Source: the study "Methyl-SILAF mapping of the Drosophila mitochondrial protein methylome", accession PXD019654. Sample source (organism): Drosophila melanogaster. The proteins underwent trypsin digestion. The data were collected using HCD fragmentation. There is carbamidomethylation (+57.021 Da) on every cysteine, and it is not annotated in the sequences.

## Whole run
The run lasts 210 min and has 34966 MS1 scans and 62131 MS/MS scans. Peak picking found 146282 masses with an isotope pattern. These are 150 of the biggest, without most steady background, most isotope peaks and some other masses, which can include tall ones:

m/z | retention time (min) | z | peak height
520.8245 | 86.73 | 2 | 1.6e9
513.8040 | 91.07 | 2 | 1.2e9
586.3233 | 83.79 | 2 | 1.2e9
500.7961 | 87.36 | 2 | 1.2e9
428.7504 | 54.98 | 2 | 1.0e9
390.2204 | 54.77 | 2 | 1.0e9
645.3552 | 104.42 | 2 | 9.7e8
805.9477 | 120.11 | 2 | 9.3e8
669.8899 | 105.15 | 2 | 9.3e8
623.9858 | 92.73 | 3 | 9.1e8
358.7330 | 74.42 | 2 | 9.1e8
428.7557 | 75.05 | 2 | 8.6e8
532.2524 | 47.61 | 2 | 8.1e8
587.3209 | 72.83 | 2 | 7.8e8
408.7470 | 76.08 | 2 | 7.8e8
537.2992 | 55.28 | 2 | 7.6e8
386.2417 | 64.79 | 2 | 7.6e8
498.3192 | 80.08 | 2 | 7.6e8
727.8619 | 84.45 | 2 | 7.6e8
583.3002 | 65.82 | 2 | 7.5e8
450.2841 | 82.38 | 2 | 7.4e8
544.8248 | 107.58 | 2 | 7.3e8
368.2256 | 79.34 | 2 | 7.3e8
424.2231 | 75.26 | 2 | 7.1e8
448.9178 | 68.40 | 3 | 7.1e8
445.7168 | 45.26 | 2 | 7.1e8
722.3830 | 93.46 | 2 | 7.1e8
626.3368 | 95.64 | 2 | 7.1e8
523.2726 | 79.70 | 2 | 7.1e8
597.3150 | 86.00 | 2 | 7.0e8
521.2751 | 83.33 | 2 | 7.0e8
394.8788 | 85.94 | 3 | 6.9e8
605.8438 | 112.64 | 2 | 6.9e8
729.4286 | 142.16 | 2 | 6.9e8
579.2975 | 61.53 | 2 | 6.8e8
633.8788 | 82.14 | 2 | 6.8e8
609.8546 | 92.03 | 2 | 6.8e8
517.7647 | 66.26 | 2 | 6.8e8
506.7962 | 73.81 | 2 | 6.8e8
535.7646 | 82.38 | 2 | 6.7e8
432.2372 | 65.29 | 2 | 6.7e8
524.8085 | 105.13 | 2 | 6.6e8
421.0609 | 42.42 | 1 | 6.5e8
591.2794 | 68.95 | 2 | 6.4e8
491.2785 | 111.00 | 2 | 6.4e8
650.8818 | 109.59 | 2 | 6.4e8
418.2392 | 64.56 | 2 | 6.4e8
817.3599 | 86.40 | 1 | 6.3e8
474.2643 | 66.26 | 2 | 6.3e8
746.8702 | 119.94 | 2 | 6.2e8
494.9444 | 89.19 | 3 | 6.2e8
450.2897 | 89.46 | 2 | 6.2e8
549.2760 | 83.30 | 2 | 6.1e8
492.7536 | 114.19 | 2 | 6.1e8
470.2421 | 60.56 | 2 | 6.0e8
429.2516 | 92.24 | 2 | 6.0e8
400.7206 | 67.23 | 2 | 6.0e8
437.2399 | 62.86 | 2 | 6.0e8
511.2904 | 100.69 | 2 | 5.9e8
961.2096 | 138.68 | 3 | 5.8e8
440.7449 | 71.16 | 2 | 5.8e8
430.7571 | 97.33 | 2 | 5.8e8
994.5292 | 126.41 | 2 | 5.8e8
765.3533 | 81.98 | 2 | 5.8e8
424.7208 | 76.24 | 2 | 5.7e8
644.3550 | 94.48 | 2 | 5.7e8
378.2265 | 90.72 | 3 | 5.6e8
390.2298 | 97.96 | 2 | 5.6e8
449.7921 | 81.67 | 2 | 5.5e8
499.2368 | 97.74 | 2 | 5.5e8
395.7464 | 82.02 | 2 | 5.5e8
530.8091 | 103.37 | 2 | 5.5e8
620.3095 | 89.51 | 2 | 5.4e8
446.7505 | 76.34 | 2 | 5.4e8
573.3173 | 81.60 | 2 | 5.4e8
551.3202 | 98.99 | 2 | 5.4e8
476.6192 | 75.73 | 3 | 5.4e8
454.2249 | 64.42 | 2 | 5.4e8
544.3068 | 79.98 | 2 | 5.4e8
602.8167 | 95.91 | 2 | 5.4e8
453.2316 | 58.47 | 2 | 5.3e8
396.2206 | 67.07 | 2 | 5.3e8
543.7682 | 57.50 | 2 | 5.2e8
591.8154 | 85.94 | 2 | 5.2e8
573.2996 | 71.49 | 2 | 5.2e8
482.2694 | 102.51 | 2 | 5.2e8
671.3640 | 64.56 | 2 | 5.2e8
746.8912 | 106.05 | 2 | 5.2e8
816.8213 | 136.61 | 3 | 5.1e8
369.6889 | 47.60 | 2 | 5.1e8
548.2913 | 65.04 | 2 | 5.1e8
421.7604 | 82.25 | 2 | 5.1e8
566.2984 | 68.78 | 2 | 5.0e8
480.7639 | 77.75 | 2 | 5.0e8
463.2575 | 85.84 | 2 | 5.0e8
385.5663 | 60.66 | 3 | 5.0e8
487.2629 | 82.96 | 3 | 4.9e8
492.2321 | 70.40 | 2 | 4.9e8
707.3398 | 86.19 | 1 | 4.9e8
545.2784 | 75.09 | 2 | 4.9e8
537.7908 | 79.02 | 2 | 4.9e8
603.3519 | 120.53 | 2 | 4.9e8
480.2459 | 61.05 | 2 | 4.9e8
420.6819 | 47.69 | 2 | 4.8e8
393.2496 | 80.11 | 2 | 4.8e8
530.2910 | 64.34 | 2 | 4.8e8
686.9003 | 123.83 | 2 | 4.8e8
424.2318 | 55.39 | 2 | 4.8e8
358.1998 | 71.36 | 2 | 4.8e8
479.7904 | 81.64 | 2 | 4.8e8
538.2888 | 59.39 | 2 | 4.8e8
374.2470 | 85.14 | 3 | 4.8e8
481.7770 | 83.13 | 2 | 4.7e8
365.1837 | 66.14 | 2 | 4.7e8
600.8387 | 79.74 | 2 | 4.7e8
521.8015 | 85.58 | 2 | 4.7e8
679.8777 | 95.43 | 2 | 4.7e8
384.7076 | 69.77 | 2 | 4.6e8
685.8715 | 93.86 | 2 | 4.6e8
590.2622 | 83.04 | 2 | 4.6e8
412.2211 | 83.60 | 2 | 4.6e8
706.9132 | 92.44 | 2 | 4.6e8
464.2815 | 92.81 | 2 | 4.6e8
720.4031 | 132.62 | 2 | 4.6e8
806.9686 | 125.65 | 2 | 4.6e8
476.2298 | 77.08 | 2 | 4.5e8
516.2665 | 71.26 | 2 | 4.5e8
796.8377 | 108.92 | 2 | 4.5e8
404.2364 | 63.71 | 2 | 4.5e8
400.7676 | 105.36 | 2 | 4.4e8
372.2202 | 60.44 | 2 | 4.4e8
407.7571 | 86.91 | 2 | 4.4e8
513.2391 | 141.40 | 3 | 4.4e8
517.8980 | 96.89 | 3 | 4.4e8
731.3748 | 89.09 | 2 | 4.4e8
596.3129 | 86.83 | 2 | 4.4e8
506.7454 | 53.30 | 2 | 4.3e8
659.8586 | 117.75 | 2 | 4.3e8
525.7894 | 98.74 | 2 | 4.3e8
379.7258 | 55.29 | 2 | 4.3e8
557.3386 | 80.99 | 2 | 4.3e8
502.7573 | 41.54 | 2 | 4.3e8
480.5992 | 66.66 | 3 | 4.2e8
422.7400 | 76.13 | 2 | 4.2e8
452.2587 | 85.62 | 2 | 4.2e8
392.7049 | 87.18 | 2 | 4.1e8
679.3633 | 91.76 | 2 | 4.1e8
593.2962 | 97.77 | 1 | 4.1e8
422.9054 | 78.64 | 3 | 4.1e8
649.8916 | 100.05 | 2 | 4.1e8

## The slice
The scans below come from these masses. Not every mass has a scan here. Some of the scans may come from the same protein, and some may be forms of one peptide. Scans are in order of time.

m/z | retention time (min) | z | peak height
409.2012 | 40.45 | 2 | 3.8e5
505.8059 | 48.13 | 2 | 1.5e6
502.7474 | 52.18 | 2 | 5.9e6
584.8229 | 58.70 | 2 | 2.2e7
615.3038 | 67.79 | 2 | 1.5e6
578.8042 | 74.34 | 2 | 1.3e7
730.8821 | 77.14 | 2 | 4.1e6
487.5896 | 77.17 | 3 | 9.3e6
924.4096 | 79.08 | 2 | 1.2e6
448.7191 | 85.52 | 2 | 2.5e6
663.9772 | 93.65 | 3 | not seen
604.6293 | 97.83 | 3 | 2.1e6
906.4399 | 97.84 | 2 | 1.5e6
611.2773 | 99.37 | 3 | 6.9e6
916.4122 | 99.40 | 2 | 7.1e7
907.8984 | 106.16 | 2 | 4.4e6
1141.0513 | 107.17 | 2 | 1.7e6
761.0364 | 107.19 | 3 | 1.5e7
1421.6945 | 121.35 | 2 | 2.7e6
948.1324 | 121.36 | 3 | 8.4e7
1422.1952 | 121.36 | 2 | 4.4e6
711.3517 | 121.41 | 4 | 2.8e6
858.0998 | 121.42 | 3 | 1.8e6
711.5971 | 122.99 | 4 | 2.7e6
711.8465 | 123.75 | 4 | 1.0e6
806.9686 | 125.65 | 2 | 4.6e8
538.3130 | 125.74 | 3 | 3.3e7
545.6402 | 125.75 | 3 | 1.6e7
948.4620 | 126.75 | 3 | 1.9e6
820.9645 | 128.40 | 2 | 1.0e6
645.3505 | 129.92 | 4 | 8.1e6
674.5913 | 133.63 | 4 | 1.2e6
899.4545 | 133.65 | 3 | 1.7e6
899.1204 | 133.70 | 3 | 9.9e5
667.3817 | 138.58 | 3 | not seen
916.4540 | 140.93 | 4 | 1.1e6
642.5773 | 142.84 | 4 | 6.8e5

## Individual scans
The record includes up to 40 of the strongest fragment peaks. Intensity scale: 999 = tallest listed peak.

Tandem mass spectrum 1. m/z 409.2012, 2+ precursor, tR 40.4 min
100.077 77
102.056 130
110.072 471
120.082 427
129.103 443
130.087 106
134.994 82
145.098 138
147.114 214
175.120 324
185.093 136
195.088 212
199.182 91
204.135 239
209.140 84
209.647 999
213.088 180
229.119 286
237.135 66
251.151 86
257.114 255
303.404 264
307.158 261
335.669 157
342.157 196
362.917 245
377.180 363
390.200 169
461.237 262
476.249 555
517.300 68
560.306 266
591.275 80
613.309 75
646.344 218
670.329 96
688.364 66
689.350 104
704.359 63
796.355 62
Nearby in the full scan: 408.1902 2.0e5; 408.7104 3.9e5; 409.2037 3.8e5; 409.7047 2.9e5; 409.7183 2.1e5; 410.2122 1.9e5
ID: FGHVSDR
Posterior probability: 0.90
Protein: Transmembrane protein 186 (Tmem186, Q059A4)
Fragment assignments:
ion	m/z
imm. H	110.072
imm. F	120.082
y1	175.120
y5 2+	307.158
y6 2+	335.669
b3	342.157
y3	377.180
y4	476.249
y5	613.309
y6	670.329

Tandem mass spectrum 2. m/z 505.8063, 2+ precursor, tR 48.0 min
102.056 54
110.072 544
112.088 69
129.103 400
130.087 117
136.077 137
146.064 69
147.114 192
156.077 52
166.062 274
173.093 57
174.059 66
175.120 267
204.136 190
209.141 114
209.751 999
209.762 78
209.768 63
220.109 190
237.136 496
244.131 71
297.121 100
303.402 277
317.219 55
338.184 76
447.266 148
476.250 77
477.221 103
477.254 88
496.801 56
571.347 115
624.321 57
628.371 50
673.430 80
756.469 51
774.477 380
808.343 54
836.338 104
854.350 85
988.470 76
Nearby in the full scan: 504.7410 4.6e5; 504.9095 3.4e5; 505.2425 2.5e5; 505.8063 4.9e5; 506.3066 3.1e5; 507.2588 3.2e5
ID: VHTLDKIGK
Posterior probability: 0.99
Protein: Cytochrome c oxidase subunit 4 (COX4, Q9VIQ8)
Fragment assignments:
ion	m/z
imm. H	110.072
y1-H2O	129.103
y1-NH3	130.087
y1	147.114
y2	204.136
a2	209.141
b2	237.136
y3	317.219
b3	338.184
y8-H2O 2+	447.266
parent-H2O 2+	496.801
y6	673.430
y7-H2O	756.469
y7	774.477

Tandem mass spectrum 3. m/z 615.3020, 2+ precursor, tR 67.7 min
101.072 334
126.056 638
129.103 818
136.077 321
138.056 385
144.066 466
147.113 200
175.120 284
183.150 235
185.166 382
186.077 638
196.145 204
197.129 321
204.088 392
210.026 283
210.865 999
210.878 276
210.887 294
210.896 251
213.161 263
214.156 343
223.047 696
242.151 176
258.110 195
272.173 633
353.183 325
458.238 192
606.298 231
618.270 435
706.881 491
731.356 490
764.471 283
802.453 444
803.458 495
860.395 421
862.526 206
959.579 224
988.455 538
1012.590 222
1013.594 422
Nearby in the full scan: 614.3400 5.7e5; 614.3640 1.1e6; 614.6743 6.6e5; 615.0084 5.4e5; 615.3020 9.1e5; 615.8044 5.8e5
ID: QLQELCGEPR
Posterior probability: 0.99
Protein: RE57978p (Dmel\CG18528, Q9VC87)
Fragment assignments:
ion	m/z
a1	101.072
y1	175.120
a2	214.156
b2	242.151
y2	272.173
b3-NH3	353.183
y4	458.238
parent-H2O 2+	606.298
y5	618.270
y6	731.356
y7	860.395
y8	988.455

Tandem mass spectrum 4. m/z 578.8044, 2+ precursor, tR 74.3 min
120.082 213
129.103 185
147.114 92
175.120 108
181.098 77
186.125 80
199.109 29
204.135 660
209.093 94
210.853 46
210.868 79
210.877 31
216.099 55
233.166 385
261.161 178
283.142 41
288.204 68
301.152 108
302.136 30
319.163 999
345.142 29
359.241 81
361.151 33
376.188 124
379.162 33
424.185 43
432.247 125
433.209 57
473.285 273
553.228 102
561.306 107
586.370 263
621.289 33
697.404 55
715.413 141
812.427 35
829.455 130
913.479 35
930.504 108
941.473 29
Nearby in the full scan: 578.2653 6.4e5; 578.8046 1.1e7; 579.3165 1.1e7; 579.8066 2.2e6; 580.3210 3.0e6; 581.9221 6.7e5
ID: EPTNEINALR
Posterior probability: 0.99
Protein: Cytochrome c oxidase subunit 4 (COX4, Q9VIQ8)
Fragment assignments:
ion	m/z
y1	175.120
a2	199.109
b2-H2O	209.093
y2	288.204
internal TNE	345.142
y3	359.241
b4-H2O	424.185
y4	473.285
b5-H2O	553.228
y5	586.370
y6-H2O	697.404
y6	715.413
y7-NH3	812.427
y7	829.455
y8-NH3	913.479
y8	930.504

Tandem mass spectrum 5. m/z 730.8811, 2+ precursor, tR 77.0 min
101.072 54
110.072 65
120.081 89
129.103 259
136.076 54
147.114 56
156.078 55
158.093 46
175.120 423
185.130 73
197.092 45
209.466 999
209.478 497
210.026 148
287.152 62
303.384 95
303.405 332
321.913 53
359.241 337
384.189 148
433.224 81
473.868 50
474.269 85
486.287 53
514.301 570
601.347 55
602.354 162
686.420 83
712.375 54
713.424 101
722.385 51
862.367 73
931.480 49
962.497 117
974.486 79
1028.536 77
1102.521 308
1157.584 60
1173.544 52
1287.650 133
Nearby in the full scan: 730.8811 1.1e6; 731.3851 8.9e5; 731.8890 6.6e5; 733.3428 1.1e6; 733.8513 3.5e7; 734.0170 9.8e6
ID: FREPTNEIN[+0.9840]ALR
Posterior probability: 0.98
Protein: Cytochrome c oxidase subunit 4 (COX4, Q9VIQ8)
Fragment assignments:
ion	m/z
imm. F	120.081
y1-NH3	158.093
y1	175.120
b2-NH3	287.152
y3	359.241
b3	433.224
y4	474.269
y8	931.480
y9	1028.536
b9	1102.521
y10	1157.584

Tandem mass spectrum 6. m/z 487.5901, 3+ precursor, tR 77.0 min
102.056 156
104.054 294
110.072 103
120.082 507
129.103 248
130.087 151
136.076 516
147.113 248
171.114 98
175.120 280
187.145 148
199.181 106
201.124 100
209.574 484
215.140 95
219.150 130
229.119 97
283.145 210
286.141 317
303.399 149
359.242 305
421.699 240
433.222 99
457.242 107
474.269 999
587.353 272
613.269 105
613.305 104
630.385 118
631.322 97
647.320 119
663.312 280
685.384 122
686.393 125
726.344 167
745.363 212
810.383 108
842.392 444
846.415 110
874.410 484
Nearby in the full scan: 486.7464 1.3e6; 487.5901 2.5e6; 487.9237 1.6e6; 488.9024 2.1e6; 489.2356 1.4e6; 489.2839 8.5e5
Same neutral mass as scan 5, in a different charge state and at about the same time. Shared peaks include scan 5's b3, y1, y3 and y4.
ID: FREPTNEIN[+0.9840]ALR
Posterior probability: 0.99
Protein: Cytochrome c oxidase subunit 4 (COX4, Q9VIQ8)
Fragment assignments:
ion	m/z
imm. E	102.056
imm. F	120.082
y1	175.120
y3	359.242
b3	433.222
y4-NH3	457.242
y4	474.269
y5	587.353
b5	631.322
b6	745.363
a7	846.415
b7	874.410

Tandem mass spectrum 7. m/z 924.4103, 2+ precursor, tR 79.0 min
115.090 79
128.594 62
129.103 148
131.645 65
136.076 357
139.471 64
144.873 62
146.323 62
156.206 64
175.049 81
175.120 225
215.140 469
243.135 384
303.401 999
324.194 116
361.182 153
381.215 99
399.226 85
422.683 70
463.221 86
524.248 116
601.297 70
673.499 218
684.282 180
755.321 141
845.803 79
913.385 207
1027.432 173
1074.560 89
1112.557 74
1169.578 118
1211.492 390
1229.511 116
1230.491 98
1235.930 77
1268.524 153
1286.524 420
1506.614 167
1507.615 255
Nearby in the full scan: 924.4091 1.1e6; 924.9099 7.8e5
ID: EIVGYGW[+15.9949]NGTACYADR
Posterior probability: 0.90
Protein: Cytochrome c oxidase subunit 4 (COX4, Q9VIQ8)
Fragment assignments:
ion	m/z
imm. Y	136.076
y1	175.120
a2	215.140
b2	243.135
b3-H2O	324.194
y3	361.182
b4-H2O	381.215
b4	399.226
y4	524.248
b6-H2O	601.297
y5	684.282
y6	755.321
y8	913.385
y9	1027.432
y10-H2O	1211.492
y10	1229.511
y11-H2O	1268.524
y11	1286.524
y13	1506.614
y13 isotope	1507.615

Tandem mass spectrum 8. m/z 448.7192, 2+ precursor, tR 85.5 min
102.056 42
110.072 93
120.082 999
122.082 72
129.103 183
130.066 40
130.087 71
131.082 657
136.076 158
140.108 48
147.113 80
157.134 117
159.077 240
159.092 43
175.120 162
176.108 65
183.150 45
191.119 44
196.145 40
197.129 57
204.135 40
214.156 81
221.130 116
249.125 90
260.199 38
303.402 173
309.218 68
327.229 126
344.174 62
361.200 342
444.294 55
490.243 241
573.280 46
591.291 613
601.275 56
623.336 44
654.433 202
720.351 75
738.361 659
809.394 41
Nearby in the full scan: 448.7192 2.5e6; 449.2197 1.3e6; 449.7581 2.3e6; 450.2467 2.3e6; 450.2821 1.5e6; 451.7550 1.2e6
ID: SAFTEWR
Posterior probability: 0.99
Protein: Transmembrane protein 186 (Tmem186, Q059A4)
Fragment assignments:
ion	m/z
imm. E	102.056
imm. F	120.082
a2	131.082
b2	159.077
imm. W	159.092
y1	175.120
internal FT-CO	221.130
internal FT	249.125
y2-NH3	344.174
y2	361.200
y3	490.243
y4-H2O	573.280
y4	591.291
y5-H2O	720.351
y5	738.361
y6	809.394

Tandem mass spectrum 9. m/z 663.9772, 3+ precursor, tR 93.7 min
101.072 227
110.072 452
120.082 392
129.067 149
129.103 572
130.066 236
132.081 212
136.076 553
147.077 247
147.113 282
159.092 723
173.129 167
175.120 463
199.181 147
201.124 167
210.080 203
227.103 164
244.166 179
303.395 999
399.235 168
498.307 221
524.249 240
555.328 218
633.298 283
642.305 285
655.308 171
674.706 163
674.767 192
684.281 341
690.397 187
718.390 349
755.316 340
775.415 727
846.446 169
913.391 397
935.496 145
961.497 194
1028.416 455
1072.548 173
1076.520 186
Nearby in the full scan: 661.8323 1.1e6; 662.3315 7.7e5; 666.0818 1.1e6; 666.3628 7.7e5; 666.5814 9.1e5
ID: REIVGYGWN[+0.9840]GTACYADR selected as M+1
Posterior probability: 0.90
Protein: Cytochrome c oxidase subunit 4 (COX4, Q9VIQ8)
Fragment assignments:
ion	m/z
imm. Y	136.076
imm. W	159.092
y1	175.120
b3	399.235
b4	498.307
y4	524.249
b5	555.328
y5	684.281
a6	690.397
b6	718.390
y6	755.316
b7	775.415
y8	913.391
b8	961.497
y9	1028.416
b9	1076.520

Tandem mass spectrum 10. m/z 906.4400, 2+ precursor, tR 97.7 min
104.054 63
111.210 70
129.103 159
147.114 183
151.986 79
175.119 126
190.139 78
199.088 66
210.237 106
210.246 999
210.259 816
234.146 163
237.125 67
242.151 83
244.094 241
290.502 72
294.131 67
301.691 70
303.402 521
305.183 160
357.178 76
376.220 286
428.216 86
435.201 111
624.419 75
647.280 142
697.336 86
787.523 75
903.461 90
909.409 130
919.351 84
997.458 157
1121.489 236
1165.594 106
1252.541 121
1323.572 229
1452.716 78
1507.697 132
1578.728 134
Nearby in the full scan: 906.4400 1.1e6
ID: DYRPDVYPDMAIAASK
Posterior probability: 0.99
Protein: RE57978p (Dmel\CG18528, Q9VC87)
Fragment assignments:
ion	m/z
imm. M	104.054
y1-H2O	129.103
y1	147.114
y2	234.146
y3	305.183
y4	376.220
b3	435.201
b5	647.280
y9	903.461
b7	909.409
b9	1121.489
y11	1165.594
b10	1252.541
b11	1323.572
b13	1507.697
b14	1578.728

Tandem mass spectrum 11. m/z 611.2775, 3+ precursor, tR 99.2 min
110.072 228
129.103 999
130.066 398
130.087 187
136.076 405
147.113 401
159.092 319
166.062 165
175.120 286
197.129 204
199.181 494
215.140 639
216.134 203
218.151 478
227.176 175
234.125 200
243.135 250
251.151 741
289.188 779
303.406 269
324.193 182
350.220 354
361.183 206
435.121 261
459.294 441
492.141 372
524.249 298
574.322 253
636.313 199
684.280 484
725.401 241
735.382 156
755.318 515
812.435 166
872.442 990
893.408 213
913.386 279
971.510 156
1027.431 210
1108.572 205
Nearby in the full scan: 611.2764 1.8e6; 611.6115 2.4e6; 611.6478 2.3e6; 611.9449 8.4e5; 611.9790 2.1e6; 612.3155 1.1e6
Compared with scan 7, the neutral mass is about 16.00 Da lighter. Recurring here: that scan's b2, y1, y3, y4, y5, y6, y8 and y9.
ID: EIVGYGWNGTACYADR
Posterior probability: 0.99
Protein: Cytochrome c oxidase subunit 4 (COX4, Q9VIQ8)
Fragment assignments:
ion	m/z
imm. Y	136.076
imm. W	159.092
y1	175.120
a2	215.140
b2	243.135
b3-H2O	324.193
y3	361.183
y4	524.249
y5	684.280
y6	755.318
y8	913.386
y9	1027.431

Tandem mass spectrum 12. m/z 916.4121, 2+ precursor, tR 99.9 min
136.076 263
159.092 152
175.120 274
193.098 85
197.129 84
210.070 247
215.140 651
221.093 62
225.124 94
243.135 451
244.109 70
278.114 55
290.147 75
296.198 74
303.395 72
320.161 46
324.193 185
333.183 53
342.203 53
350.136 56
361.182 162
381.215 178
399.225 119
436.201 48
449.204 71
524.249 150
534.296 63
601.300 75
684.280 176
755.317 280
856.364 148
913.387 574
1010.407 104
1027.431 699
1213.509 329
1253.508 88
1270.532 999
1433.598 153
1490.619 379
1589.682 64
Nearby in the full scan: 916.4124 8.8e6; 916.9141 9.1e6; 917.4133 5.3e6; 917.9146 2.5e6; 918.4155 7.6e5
The same neutral mass as scan 11, at another charge. Shared peaks include scan 11's b2, y1, y3, y4, y5, y6, y8 and y9.
ID: EIVGYGWNGTACYADR
Posterior probability: 0.99
Protein: Cytochrome c oxidase subunit 4 (COX4, Q9VIQ8)
Fragment assignments:
ion	m/z
imm. Y	136.076
imm. W	159.092
y1	175.120
internal GY-CO	193.098
a2	215.140
internal GY	221.093
b2-H2O	225.124
b2	243.135
internal GW	244.109
internal GYG	278.114
y2	290.147
internal VGY	320.161
b3-H2O	324.193
b3	342.203
internal YAD	350.136
y3	361.182
b4-H2O	381.215
b4	399.225
y4	524.249
b6-H2O	601.300
y5	684.280
y6	755.317
y7	856.364
y8	913.387
y9-NH3	1010.407
y9	1027.431
y10	1213.509
y11-NH3	1253.508
y11	1270.532
y12	1433.598
y13	1490.619
y14	1589.682

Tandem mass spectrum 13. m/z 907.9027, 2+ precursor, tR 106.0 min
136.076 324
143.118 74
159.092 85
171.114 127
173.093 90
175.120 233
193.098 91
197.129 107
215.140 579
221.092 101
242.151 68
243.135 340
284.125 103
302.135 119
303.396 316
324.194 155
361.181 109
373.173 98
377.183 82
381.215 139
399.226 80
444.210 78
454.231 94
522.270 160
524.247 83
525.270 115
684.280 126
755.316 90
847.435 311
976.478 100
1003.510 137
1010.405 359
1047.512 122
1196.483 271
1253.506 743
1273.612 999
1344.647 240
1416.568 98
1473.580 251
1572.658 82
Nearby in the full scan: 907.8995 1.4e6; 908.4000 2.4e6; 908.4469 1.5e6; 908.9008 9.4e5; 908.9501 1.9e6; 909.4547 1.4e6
Relative to scan 12, this peptide measures about 17.02 Da lighter. Shared peaks include scan 12's b2, b4, y1, y3, y4, y5 and y6. Shifted by that mass: scan 12's y9 to 1010.405, y10 to 1196.483, y11 to 1253.506, y12 to 1416.568, y13 to 1473.580.
ID: EIVGYGWN[-17.0265]GTACYADR
Posterior probability: 0.70
Other possibilities: something unlisted 0.30
Protein: Cytochrome c oxidase subunit 4 (COX4, Q9VIQ8), if the peptide is right
Fragment assignments:
ion	m/z
imm. Y	136.076
imm. W	159.092
internal TA	173.093
y1	175.120
internal GY-CO	193.098
a2	215.140
internal GY	221.092
b2	243.135
b3-H2O	324.194
y3	361.181
internal VGYG	377.183
b4-H2O	381.215
b4	399.226
y4	524.247
y5	684.280
y6	755.316
y9	1010.405
y10	1196.483
y11	1253.506
y12	1416.568
y13	1473.580
y14	1572.658

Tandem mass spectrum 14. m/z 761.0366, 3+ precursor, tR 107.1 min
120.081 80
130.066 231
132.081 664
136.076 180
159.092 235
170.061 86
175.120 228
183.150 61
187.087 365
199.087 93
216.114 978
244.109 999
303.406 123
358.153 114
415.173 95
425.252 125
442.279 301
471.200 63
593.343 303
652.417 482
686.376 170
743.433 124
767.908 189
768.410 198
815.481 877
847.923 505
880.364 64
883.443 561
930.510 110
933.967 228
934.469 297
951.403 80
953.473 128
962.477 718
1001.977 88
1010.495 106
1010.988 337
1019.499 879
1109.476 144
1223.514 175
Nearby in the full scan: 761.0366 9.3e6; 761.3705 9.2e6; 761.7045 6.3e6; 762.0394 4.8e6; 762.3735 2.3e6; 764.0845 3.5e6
ID: GWNGTACYADRVDYPLPAVR
Posterior probability: 0.99
Protein: Cytochrome c oxidase subunit 4 (COX4, Q9VIQ8)
Fragment assignments:
ion	m/z
imm. Y	136.076
imm. W	159.092
y1	175.120
a2	216.114
b2	244.109
b3	358.153
b4	415.173
y4-NH3	425.252
y4	442.279
y10 2+	593.343
y6	652.417
y12 2+	686.376
y13 2+	767.908
y13 2+ isotope	768.410
y7	815.481
y14 2+	847.923
y15 2+	883.443
y8	930.510
y16 2+	933.967
y16 2+ isotope	934.469
y17-H2O 2+	953.473
y17 2+	962.477
y18-H2O 2+	1010.495
y18-NH3 2+	1010.988
y18 2+	1019.499

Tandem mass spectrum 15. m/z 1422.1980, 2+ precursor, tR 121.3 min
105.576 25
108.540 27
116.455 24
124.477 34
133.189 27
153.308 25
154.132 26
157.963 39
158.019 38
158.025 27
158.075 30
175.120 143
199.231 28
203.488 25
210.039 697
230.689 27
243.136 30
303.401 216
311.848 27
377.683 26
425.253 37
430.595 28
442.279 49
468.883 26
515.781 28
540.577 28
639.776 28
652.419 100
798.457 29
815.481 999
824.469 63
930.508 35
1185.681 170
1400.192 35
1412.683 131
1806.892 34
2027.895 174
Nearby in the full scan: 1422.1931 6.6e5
ID: EIVGYGWNGTACYADRVDYPLPAVR selected as M+1
Posterior probability: 0.90
Protein: Cytochrome c oxidase subunit 4 (COX4, Q9VIQ8)
Fragment assignments:
ion	m/z
y1	175.120
b2	243.136
y4-NH3	425.253
y4	442.279
y6	652.419
y7-NH3	798.457
y7	815.481
y8	930.508
y10	1185.681
parent-H2O 2+	1412.683
b18	2027.895

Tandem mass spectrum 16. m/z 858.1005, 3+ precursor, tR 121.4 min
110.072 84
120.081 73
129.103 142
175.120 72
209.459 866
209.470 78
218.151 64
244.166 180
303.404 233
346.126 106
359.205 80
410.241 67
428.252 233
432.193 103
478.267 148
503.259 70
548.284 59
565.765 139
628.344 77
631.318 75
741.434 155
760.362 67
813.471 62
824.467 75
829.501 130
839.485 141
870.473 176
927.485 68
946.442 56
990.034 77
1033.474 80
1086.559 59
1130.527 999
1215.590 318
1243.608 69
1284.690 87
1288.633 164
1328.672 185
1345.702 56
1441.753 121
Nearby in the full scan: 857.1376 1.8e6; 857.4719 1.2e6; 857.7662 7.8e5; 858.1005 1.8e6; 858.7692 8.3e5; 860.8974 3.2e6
ID: RQETLIETEDLLPSWEQGSPSR selected as M+1
Posterior probability: 0.99
Protein: Transmembrane protein 186 (Tmem186, Q059A4)
Fragment assignments:
ion	m/z
y1	175.120
internal TED	346.126
y3	359.205
y5	503.259
y10 2+	565.765
b5	628.344
y6	631.318
b6	741.434
y7	760.362
b7	870.473
y8	946.442
y9	1033.474
y10	1130.527
b10	1215.590
y11	1243.608
b11	1328.672
b12	1441.753

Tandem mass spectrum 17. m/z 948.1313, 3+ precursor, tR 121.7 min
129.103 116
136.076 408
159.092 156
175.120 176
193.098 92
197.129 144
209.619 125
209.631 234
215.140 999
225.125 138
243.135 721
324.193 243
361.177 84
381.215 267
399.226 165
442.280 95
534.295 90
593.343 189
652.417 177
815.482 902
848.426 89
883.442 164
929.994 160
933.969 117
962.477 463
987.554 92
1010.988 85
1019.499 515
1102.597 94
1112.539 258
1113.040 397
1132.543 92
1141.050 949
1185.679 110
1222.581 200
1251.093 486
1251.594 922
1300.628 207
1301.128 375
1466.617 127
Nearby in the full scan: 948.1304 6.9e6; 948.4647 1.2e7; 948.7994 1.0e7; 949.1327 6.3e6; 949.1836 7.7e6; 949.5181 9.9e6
Compared with scan 14, the neutral mass is about 561.28 Da heavier. Recurring here: that scan's y4, y6, y7, y10 2+, y15 2+, y16 2+, y17 2+ and y18 2+.
ID: EIVGYGWNGTACYADRVDYPLPAVR
Posterior probability: 0.99
Protein: Cytochrome c oxidase subunit 4 (COX4, Q9VIQ8)
Fragment assignments:
ion	m/z
imm. Y	136.076
imm. W	159.092
y1	175.120
a2	215.140
b2-H2O	225.125
b2	243.135
b3-H2O	324.193
b4-H2O	381.215
b4	399.226
y4	442.280
y10 2+	593.343
y6	652.417
y7	815.482
y15 2+	883.442
y16 2+	933.969
y17 2+	962.477
y18-NH3 2+	1010.988
y18 2+	1019.499
y19 2+	1112.539
y19 2+ isotope	1113.040
y20-NH3 2+	1132.543
y20 2+	1141.050
y10	1185.679
y21 2+	1222.581
y22 2+	1251.093
y22 2+ isotope	1251.594
y23 2+	1300.628
y23 2+ isotope	1301.128

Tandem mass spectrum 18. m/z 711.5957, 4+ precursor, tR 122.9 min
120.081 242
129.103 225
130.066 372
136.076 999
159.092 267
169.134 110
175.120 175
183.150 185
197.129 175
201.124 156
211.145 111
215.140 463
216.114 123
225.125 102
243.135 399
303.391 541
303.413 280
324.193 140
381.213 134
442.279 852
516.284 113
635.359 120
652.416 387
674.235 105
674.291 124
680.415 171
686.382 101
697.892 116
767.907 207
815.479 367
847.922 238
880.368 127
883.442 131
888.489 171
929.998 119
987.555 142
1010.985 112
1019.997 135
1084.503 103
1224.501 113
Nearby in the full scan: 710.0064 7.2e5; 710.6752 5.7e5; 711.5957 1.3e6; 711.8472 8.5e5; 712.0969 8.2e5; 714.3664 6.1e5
Compared with scan 17, this peptide measures about 0.98 Da heavier. Shared peaks include that scan's b2, y1, y4, y6, y7 and y15 2+. Shifted by that mass, divided by the ion's charge: scan 17's y18 2+ to 1019.997.
ID: EIVGYGWN[+0.9840]GTACYADRVDYPLPAVR
Posterior probability: 0.90
Protein: Cytochrome c oxidase subunit 4 (COX4, Q9VIQ8)
Fragment assignments:
ion	m/z
imm. Y	136.076
imm. W	159.092
y1	175.120
internal PL-CO	183.150
internal PL	211.145
a2	215.140
b2-H2O	225.125
b2	243.135
b3-H2O	324.193
b4-H2O	381.213
y4	442.279
y6	652.416
y12 2+	686.382
y13 2+	767.907
y7	815.479
y14 2+	847.922
y15 2+	883.442
y18-H2O 2+	1010.985
y18 2+	1019.997

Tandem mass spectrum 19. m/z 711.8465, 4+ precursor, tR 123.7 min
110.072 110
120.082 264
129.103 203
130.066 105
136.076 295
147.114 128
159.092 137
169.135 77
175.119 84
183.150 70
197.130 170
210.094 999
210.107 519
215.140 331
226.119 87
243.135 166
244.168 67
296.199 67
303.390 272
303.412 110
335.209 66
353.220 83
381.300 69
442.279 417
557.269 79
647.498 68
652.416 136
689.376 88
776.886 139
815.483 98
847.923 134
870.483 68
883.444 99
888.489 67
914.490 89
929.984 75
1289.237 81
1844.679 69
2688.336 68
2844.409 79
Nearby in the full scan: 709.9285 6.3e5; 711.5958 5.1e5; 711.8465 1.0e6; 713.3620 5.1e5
ID: EIVGYGWN[+0.9840]GTACYADRVDYPLPAVR selected as M+1
Posterior probability: 0.90
Protein: Cytochrome c oxidase subunit 4 (COX4, Q9VIQ8)
Fragment assignments:
ion	m/z
imm. Y	136.076
imm. W	159.092
y1	175.119
a2	215.140
b2	243.135
y4	442.279
y6	652.416
y7	815.483
y14 2+	847.923
y15 2+	883.444

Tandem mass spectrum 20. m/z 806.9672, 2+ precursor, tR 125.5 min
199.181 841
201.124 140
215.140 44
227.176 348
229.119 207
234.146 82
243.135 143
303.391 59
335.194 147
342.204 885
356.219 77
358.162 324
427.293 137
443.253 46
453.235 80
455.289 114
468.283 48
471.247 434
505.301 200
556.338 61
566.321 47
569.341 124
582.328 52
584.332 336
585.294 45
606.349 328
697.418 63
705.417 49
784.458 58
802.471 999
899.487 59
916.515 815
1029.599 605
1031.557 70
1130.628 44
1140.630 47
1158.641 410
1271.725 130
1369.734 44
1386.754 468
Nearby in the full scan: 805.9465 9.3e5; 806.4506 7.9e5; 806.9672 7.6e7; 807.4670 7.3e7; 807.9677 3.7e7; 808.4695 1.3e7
ID: IIDLEINPVTGLTSK
Posterior probability: 0.99
Protein: Cytochrome c oxidase subunit 4 (COX4, Q9VIQ8)
Fragment assignments:
ion	m/z
a2	199.181
internal VT	201.124
internal LT	215.140
b2	227.176
internal ID	229.119
y2	234.146
internal LE	243.135
y3	335.194
b3	342.204
internal LEI	356.219
internal DLE	358.162
a4	427.293
b4	455.289
internal PVTGL	468.283
internal IDLE	471.247
y5	505.301
a5	556.338
b5-H2O	566.321
b5	584.332
y6	606.349
b6	697.418
y7	705.417
y8-H2O	784.458
y8	802.471
y9-NH3	899.487
y9	916.515
y10	1029.599
y11-H2O	1140.630
y11	1158.641
y12	1271.725
y13-NH3	1369.734
y13	1386.754

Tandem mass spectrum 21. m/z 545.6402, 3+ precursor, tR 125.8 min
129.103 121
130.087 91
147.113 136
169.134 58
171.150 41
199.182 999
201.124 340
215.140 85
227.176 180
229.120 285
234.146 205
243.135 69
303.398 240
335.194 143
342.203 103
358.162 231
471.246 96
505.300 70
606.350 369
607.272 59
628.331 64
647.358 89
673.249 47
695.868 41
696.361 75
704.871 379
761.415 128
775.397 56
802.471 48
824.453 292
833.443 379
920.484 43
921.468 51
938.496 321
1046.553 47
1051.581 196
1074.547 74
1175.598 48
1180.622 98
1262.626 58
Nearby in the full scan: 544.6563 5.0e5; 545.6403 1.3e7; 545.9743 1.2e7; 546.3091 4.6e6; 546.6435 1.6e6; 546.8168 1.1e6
ID: unknown

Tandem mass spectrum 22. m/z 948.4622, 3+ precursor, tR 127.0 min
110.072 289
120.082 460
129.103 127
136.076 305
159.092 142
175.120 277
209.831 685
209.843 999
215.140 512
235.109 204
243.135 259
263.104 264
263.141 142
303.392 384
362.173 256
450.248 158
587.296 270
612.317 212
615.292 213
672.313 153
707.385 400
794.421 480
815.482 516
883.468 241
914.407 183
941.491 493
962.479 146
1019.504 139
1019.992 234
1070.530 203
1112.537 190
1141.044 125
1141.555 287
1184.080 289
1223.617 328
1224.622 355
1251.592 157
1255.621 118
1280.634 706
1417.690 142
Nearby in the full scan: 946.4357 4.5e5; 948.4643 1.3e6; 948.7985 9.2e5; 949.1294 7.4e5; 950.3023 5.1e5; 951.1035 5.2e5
ID: EIVGYGWNGTACYADRVDYPLPAVR selected as M+1
Posterior probability: 0.35
Other possibilities: EIVGYGWN[+0.9840]GTACYADRVDYPLPAVR 0.30; something unlisted 0.35
Protein: Cytochrome c oxidase subunit 4 (COX4, Q9VIQ8), if the peptide is right
Fragment assignments (first sequence):
ion	m/z
imm. Y	136.076
imm. W	159.092
y1	175.120
a2	215.140
b2	243.135
y7	815.482
y17 2+	962.479
y18 2+	1019.504
y19 2+	1112.537
y20 2+	1141.044
y20 2+ isotope	1141.555

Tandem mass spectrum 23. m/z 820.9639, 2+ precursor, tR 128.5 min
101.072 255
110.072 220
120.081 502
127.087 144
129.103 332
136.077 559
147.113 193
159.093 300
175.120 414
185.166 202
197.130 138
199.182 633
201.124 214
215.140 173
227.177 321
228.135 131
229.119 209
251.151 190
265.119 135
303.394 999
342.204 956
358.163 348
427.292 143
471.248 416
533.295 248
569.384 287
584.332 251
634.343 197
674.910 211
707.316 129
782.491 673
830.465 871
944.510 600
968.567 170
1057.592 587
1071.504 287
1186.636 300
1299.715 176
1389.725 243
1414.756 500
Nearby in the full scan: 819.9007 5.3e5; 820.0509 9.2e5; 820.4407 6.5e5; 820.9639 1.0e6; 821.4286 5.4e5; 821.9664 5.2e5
Compared with scan 20, the neutral mass is about 27.99 Da heavier. Recurring here: scan 20's b2, b3 and b5. Moved by the same mass: scan 20's y5 to 533.295, y6 to 634.343, y8 to 830.465, y9 to 944.510, y10 to 1057.592.
ID: IIDLEINPVTGLTS[+27.9949]K
Posterior probability: 0.70
Other possibilities: IIDLEINPVTGLT[+27.9949]SK 0.15; something unlisted 0.15
Protein: Cytochrome c oxidase subunit 4 (COX4, Q9VIQ8)
Fragment assignments (first sequence):
ion	m/z
y1-H2O	129.103
y1	147.113
internal PV	197.130
a2	199.182
internal VT	201.124
internal LT	215.140
b2	227.177
internal IN	228.135
internal ID	229.119
b3	342.204
internal DLE	358.163
internal IDLE	471.248
y5	533.295
b5	584.332
y6	634.343
y8	830.465
y9	944.510
y10	1057.592
y11	1186.636
y12	1299.715
y13	1414.756

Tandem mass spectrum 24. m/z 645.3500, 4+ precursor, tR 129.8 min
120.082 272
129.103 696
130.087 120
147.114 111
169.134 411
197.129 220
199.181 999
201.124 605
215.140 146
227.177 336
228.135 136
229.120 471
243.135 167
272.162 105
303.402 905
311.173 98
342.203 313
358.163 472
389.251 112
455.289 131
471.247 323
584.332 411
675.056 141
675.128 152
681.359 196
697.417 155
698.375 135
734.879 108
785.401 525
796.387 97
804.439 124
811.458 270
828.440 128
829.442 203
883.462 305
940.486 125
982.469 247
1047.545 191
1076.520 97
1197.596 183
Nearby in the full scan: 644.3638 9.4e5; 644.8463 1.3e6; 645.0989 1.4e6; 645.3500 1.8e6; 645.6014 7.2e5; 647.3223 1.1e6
ID: IIDLEINPVTGLTSKWDYENKK selected as M+2
Posterior probability: 0.99
Protein: Cytochrome c oxidase subunit 4 (COX4, Q9VIQ8)
Fragment assignments:
ion	m/z
y1-H2O	129.103
y1-NH3	130.087
y1	147.114
internal PV-CO	169.134
internal PV	197.129
a2	199.181
internal VT	201.124
internal LT	215.140
b2	227.177
internal IN	228.135
internal ID	229.120
internal LE	243.135
internal TGL	272.162
internal NPV	311.173
b3	342.203
internal DLE	358.163
y3	389.251
b4	455.289
y11 3+	471.247
b5	584.332
y5	681.359
b6	697.417
y12 2+	734.879
y13 2+	785.401
y6	796.387
b7	811.458
y15 2+	883.462
y16 2+	940.486
y7	982.469
y9	1197.596

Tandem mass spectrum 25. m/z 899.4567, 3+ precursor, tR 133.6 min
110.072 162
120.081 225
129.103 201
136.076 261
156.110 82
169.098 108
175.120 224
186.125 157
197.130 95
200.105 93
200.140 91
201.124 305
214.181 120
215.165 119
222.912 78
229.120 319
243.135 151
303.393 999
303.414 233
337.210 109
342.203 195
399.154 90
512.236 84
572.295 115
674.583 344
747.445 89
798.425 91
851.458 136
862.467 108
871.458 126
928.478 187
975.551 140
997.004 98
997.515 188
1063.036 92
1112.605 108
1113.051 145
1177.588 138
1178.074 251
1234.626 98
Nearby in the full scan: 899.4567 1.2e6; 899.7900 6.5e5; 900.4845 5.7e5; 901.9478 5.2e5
ID: DIIETMHNFGGYPVVFSDTAGLRR selected as M+1
Posterior probability: 0.90
Protein: RE57978p (Dmel\CG18528, Q9VC87)
Fragment assignments:
ion	m/z
imm. H	110.072
imm. F	120.081
imm. Y	136.076
y1	175.120
a2	201.124
b2	229.120
y6 2+	337.210
b3	342.203
b5	572.295
y16 2+	871.458
y17 2+	928.478
y18 2+	997.004
y20 2+	1113.051

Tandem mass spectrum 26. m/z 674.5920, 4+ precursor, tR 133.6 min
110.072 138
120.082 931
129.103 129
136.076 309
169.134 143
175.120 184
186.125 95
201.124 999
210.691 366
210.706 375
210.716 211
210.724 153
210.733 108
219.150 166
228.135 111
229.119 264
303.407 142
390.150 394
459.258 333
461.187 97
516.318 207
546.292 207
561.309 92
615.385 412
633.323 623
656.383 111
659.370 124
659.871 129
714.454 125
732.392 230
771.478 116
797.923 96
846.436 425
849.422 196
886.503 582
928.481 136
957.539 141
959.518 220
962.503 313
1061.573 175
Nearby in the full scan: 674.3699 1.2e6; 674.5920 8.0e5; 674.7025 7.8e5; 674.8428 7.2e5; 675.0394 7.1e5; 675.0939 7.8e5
ID: DIIETMHNFGGYPVVFSDTAGLRR
Posterior probability: 0.90
Protein: RE57978p (Dmel\CG18528, Q9VC87)
Fragment assignments:
ion	m/z
imm. H	110.072
imm. F	120.082
imm. Y	136.076
y1	175.120
a2	201.124
b2	229.119
y10 2+	561.309
y6-NH3	656.383
y12 2+	659.370
y12 2+ isotope	659.871
y13-NH3 2+	732.392
y15 2+	797.923
y17 2+	928.481

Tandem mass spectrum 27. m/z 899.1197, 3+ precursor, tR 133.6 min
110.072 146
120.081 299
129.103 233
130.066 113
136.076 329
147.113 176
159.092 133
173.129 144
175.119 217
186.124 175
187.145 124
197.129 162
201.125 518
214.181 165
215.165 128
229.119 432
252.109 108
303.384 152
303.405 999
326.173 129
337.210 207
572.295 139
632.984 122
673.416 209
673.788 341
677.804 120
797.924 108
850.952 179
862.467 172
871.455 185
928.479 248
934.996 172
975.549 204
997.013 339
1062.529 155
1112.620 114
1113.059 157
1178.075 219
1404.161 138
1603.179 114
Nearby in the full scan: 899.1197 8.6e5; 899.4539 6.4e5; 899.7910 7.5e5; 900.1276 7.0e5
The same neutral mass as scan 26, at another charge and at about the same time. Recurring here: that scan's b2, y1, y15 2+ and y17 2+.
ID: DIIETMHNFGGYPVVFSDTAGLRR
Posterior probability: 0.90
Protein: RE57978p (Dmel\CG18528, Q9VC87)
Fragment assignments:
ion	m/z
imm. H	110.072
imm. F	120.081
imm. Y	136.076
y1	175.119
internal PV	197.129
a2	201.125
b2	229.119
internal HN	252.109
y6 2+	337.210
b5	572.295
y6	673.416
y15 2+	797.924
y16 2+	871.455
y17 2+	928.479
y18 2+	997.013
y19 2+	1062.529
y20 2+	1113.059

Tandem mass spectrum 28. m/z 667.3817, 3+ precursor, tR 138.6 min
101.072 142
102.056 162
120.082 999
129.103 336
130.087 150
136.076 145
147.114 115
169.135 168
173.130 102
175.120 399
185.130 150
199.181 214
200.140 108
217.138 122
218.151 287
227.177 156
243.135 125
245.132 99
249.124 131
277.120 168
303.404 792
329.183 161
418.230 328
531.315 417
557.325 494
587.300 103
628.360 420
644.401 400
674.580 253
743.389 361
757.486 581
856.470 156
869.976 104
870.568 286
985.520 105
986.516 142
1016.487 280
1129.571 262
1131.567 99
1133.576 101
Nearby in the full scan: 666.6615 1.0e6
ID: AKNCLVQSDLILLLAEAK selected as M+1
Posterior probability: 0.99
Protein: RE57978p (Dmel\CG18528, Q9VC87)
Fragment assignments:
ion	m/z
imm. Q	101.072
imm. E	102.056
y1-H2O	129.103
y1-NH3	130.087
y1	147.114
b2	200.140
y2	218.151
y3-H2O	329.183
y4	418.230
y5	531.315
b5	587.300
y6	644.401
y7	757.486
y8	870.568
b9	1016.487
b10	1129.571

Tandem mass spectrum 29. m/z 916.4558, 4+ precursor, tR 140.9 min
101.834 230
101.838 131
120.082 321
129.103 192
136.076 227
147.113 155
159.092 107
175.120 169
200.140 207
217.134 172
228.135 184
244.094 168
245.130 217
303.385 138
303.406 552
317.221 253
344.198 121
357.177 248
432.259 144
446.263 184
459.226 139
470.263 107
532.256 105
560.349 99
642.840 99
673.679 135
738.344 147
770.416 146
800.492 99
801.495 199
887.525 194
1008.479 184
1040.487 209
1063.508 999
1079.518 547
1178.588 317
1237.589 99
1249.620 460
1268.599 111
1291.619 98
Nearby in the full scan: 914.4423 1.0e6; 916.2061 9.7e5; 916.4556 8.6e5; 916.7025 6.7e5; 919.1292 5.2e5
ID: NIAQLTHDDAVAPFVDSYLGELDIPLDMCSGKR selected as M+2
Posterior probability: 0.90
Protein: RE57978p (Dmel\CG18528, Q9VC87)
Fragment assignments:
ion	m/z
imm. F	120.082
imm. Y	136.076
y1	175.120
a2	200.140
internal PF-CO	217.134
b2	228.135
internal PF	245.130
internal PFV	344.198
internal DAVA	357.177
internal PFVD	459.226
y9 2+	532.256
y6	738.344
b9	1008.479
y9	1063.508
b10	1079.518
b11	1178.588
b12	1249.620
y11	1291.619

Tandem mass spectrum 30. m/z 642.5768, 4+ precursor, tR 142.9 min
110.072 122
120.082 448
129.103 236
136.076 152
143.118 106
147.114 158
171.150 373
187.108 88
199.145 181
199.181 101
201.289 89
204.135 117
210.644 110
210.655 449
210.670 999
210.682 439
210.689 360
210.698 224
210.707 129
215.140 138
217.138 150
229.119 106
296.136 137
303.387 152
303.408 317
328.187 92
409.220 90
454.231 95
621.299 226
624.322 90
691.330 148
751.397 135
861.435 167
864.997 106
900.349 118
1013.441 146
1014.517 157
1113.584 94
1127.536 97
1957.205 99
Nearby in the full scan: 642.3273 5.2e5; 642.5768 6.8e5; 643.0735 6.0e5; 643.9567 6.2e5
ID: ITGHISCEDILDVVFKDFCIGK selected as M+1
Posterior probability: 0.90
Protein: RE57978p (Dmel\CG18528, Q9VC87)
Fragment assignments:
ion	m/z
imm. H	110.072
imm. F	120.082
y1-H2O	129.103
y1	147.114
y2-NH3	187.108
y2	204.135
b2	215.140
internal TGH	296.136
internal LDV	328.187
b4	409.220
y5	624.322
b9	1013.441
y8	1014.517
y9	1113.584

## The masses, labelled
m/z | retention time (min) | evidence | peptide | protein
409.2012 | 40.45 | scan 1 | FGHVSDR | Tmem186
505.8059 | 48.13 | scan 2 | VHTLDKIGK | COX4
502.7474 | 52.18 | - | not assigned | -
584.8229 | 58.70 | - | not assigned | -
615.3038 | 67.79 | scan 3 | QLQELCGEPR | RE57978p (Q9VC87)
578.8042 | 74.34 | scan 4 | EPTNEINALR | COX4
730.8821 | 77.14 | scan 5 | FREPTNEIN[+0.9840]ALR | COX4
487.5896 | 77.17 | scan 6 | FREPTNEIN[+0.9840]ALR | COX4
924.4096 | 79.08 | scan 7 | EIVGYGW[+15.9949]NGTACYADR | COX4
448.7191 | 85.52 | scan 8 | SAFTEWR | Tmem186
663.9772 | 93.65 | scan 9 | REIVGYGWN[+0.9840]GTACYADR selected as M+1 | COX4
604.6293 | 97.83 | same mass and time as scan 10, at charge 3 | DYRPDVYPDMAIAASK | RE57978p (Q9VC87)
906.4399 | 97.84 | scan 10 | DYRPDVYPDMAIAASK | RE57978p (Q9VC87)
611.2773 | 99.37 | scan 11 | EIVGYGWNGTACYADR | COX4
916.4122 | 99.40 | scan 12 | EIVGYGWNGTACYADR | COX4
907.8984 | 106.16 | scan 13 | EIVGYGWN[-17.0265]GTACYADR (uncertain) | COX4, if the peptide is right
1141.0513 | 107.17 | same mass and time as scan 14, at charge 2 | GWNGTACYADRVDYPLPAVR | COX4
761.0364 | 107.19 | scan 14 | GWNGTACYADRVDYPLPAVR | COX4
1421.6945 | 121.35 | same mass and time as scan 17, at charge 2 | EIVGYGWNGTACYADRVDYPLPAVR | COX4
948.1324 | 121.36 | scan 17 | EIVGYGWNGTACYADRVDYPLPAVR | COX4
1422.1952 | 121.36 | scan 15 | EIVGYGWNGTACYADRVDYPLPAVR selected as M+1 | COX4
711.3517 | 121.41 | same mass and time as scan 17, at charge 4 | EIVGYGWNGTACYADRVDYPLPAVR | COX4
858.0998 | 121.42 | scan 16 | RQETLIETEDLLPSWEQGSPSR selected as M+1 | Tmem186
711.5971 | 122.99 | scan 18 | EIVGYGWN[+0.9840]GTACYADRVDYPLPAVR | COX4
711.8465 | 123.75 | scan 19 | EIVGYGWN[+0.9840]GTACYADRVDYPLPAVR selected as M+1 | COX4
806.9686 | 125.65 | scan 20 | IIDLEINPVTGLTSK | COX4
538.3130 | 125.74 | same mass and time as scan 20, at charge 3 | IIDLEINPVTGLTSK | COX4
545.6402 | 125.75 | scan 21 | not assigned | -
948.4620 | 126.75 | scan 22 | EIVGYGWNGTACYADRVDYPLPAVR selected as M+1 (only a guess) | COX4, if the peptide is right
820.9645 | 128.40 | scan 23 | IIDLEINPVTGLTS[+27.9949]K (site uncertain) | COX4
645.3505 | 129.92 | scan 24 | IIDLEINPVTGLTSKWDYENKK selected as M+2 | COX4
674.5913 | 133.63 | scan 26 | DIIETMHNFGGYPVVFSDTAGLRR | RE57978p (Q9VC87)
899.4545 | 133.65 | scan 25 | DIIETMHNFGGYPVVFSDTAGLRR selected as M+1 | RE57978p (Q9VC87)
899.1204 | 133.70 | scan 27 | DIIETMHNFGGYPVVFSDTAGLRR | RE57978p (Q9VC87)
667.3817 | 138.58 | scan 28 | AKNCLVQSDLILLLAEAK selected as M+1 | RE57978p (Q9VC87)
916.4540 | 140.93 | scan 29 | NIAQLTHDDAVAPFVDSYLGELDIPLDMCSGKR selected as M+2 | RE57978p (Q9VC87)
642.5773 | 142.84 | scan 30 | ITGHISCEDILDVVFKDFCIGK selected as M+1 | RE57978p (Q9VC87)

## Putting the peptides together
- Scans 1, 8 and 16: 3 peptides of Transmembrane protein 186 (Tmem186, Q059A4). These scans cover residues 45-51, 145-166 and 189-195 of its 204 residues.
- Scans 2, 4, 5, 6, 7, 9, 11, 12, 14, 15, 17, 18, 19, 20, 23 and 24: 9 peptides of Cytochrome c oxidase subunit 4 (COX4, Q9VIQ8). These scans cover residues 30-76 and 158-179 of its 182 residues. Scans 13 and 22 may belong here too.
- Scans 3, 10, 25, 26, 27, 28, 29 and 30: 6 peptides of RE57978p (Dmel\CG18528, Q9VC87). These scans cover residues 276-299, 313-363, 409-418, 446-461 and 472-493 of its 493 residues.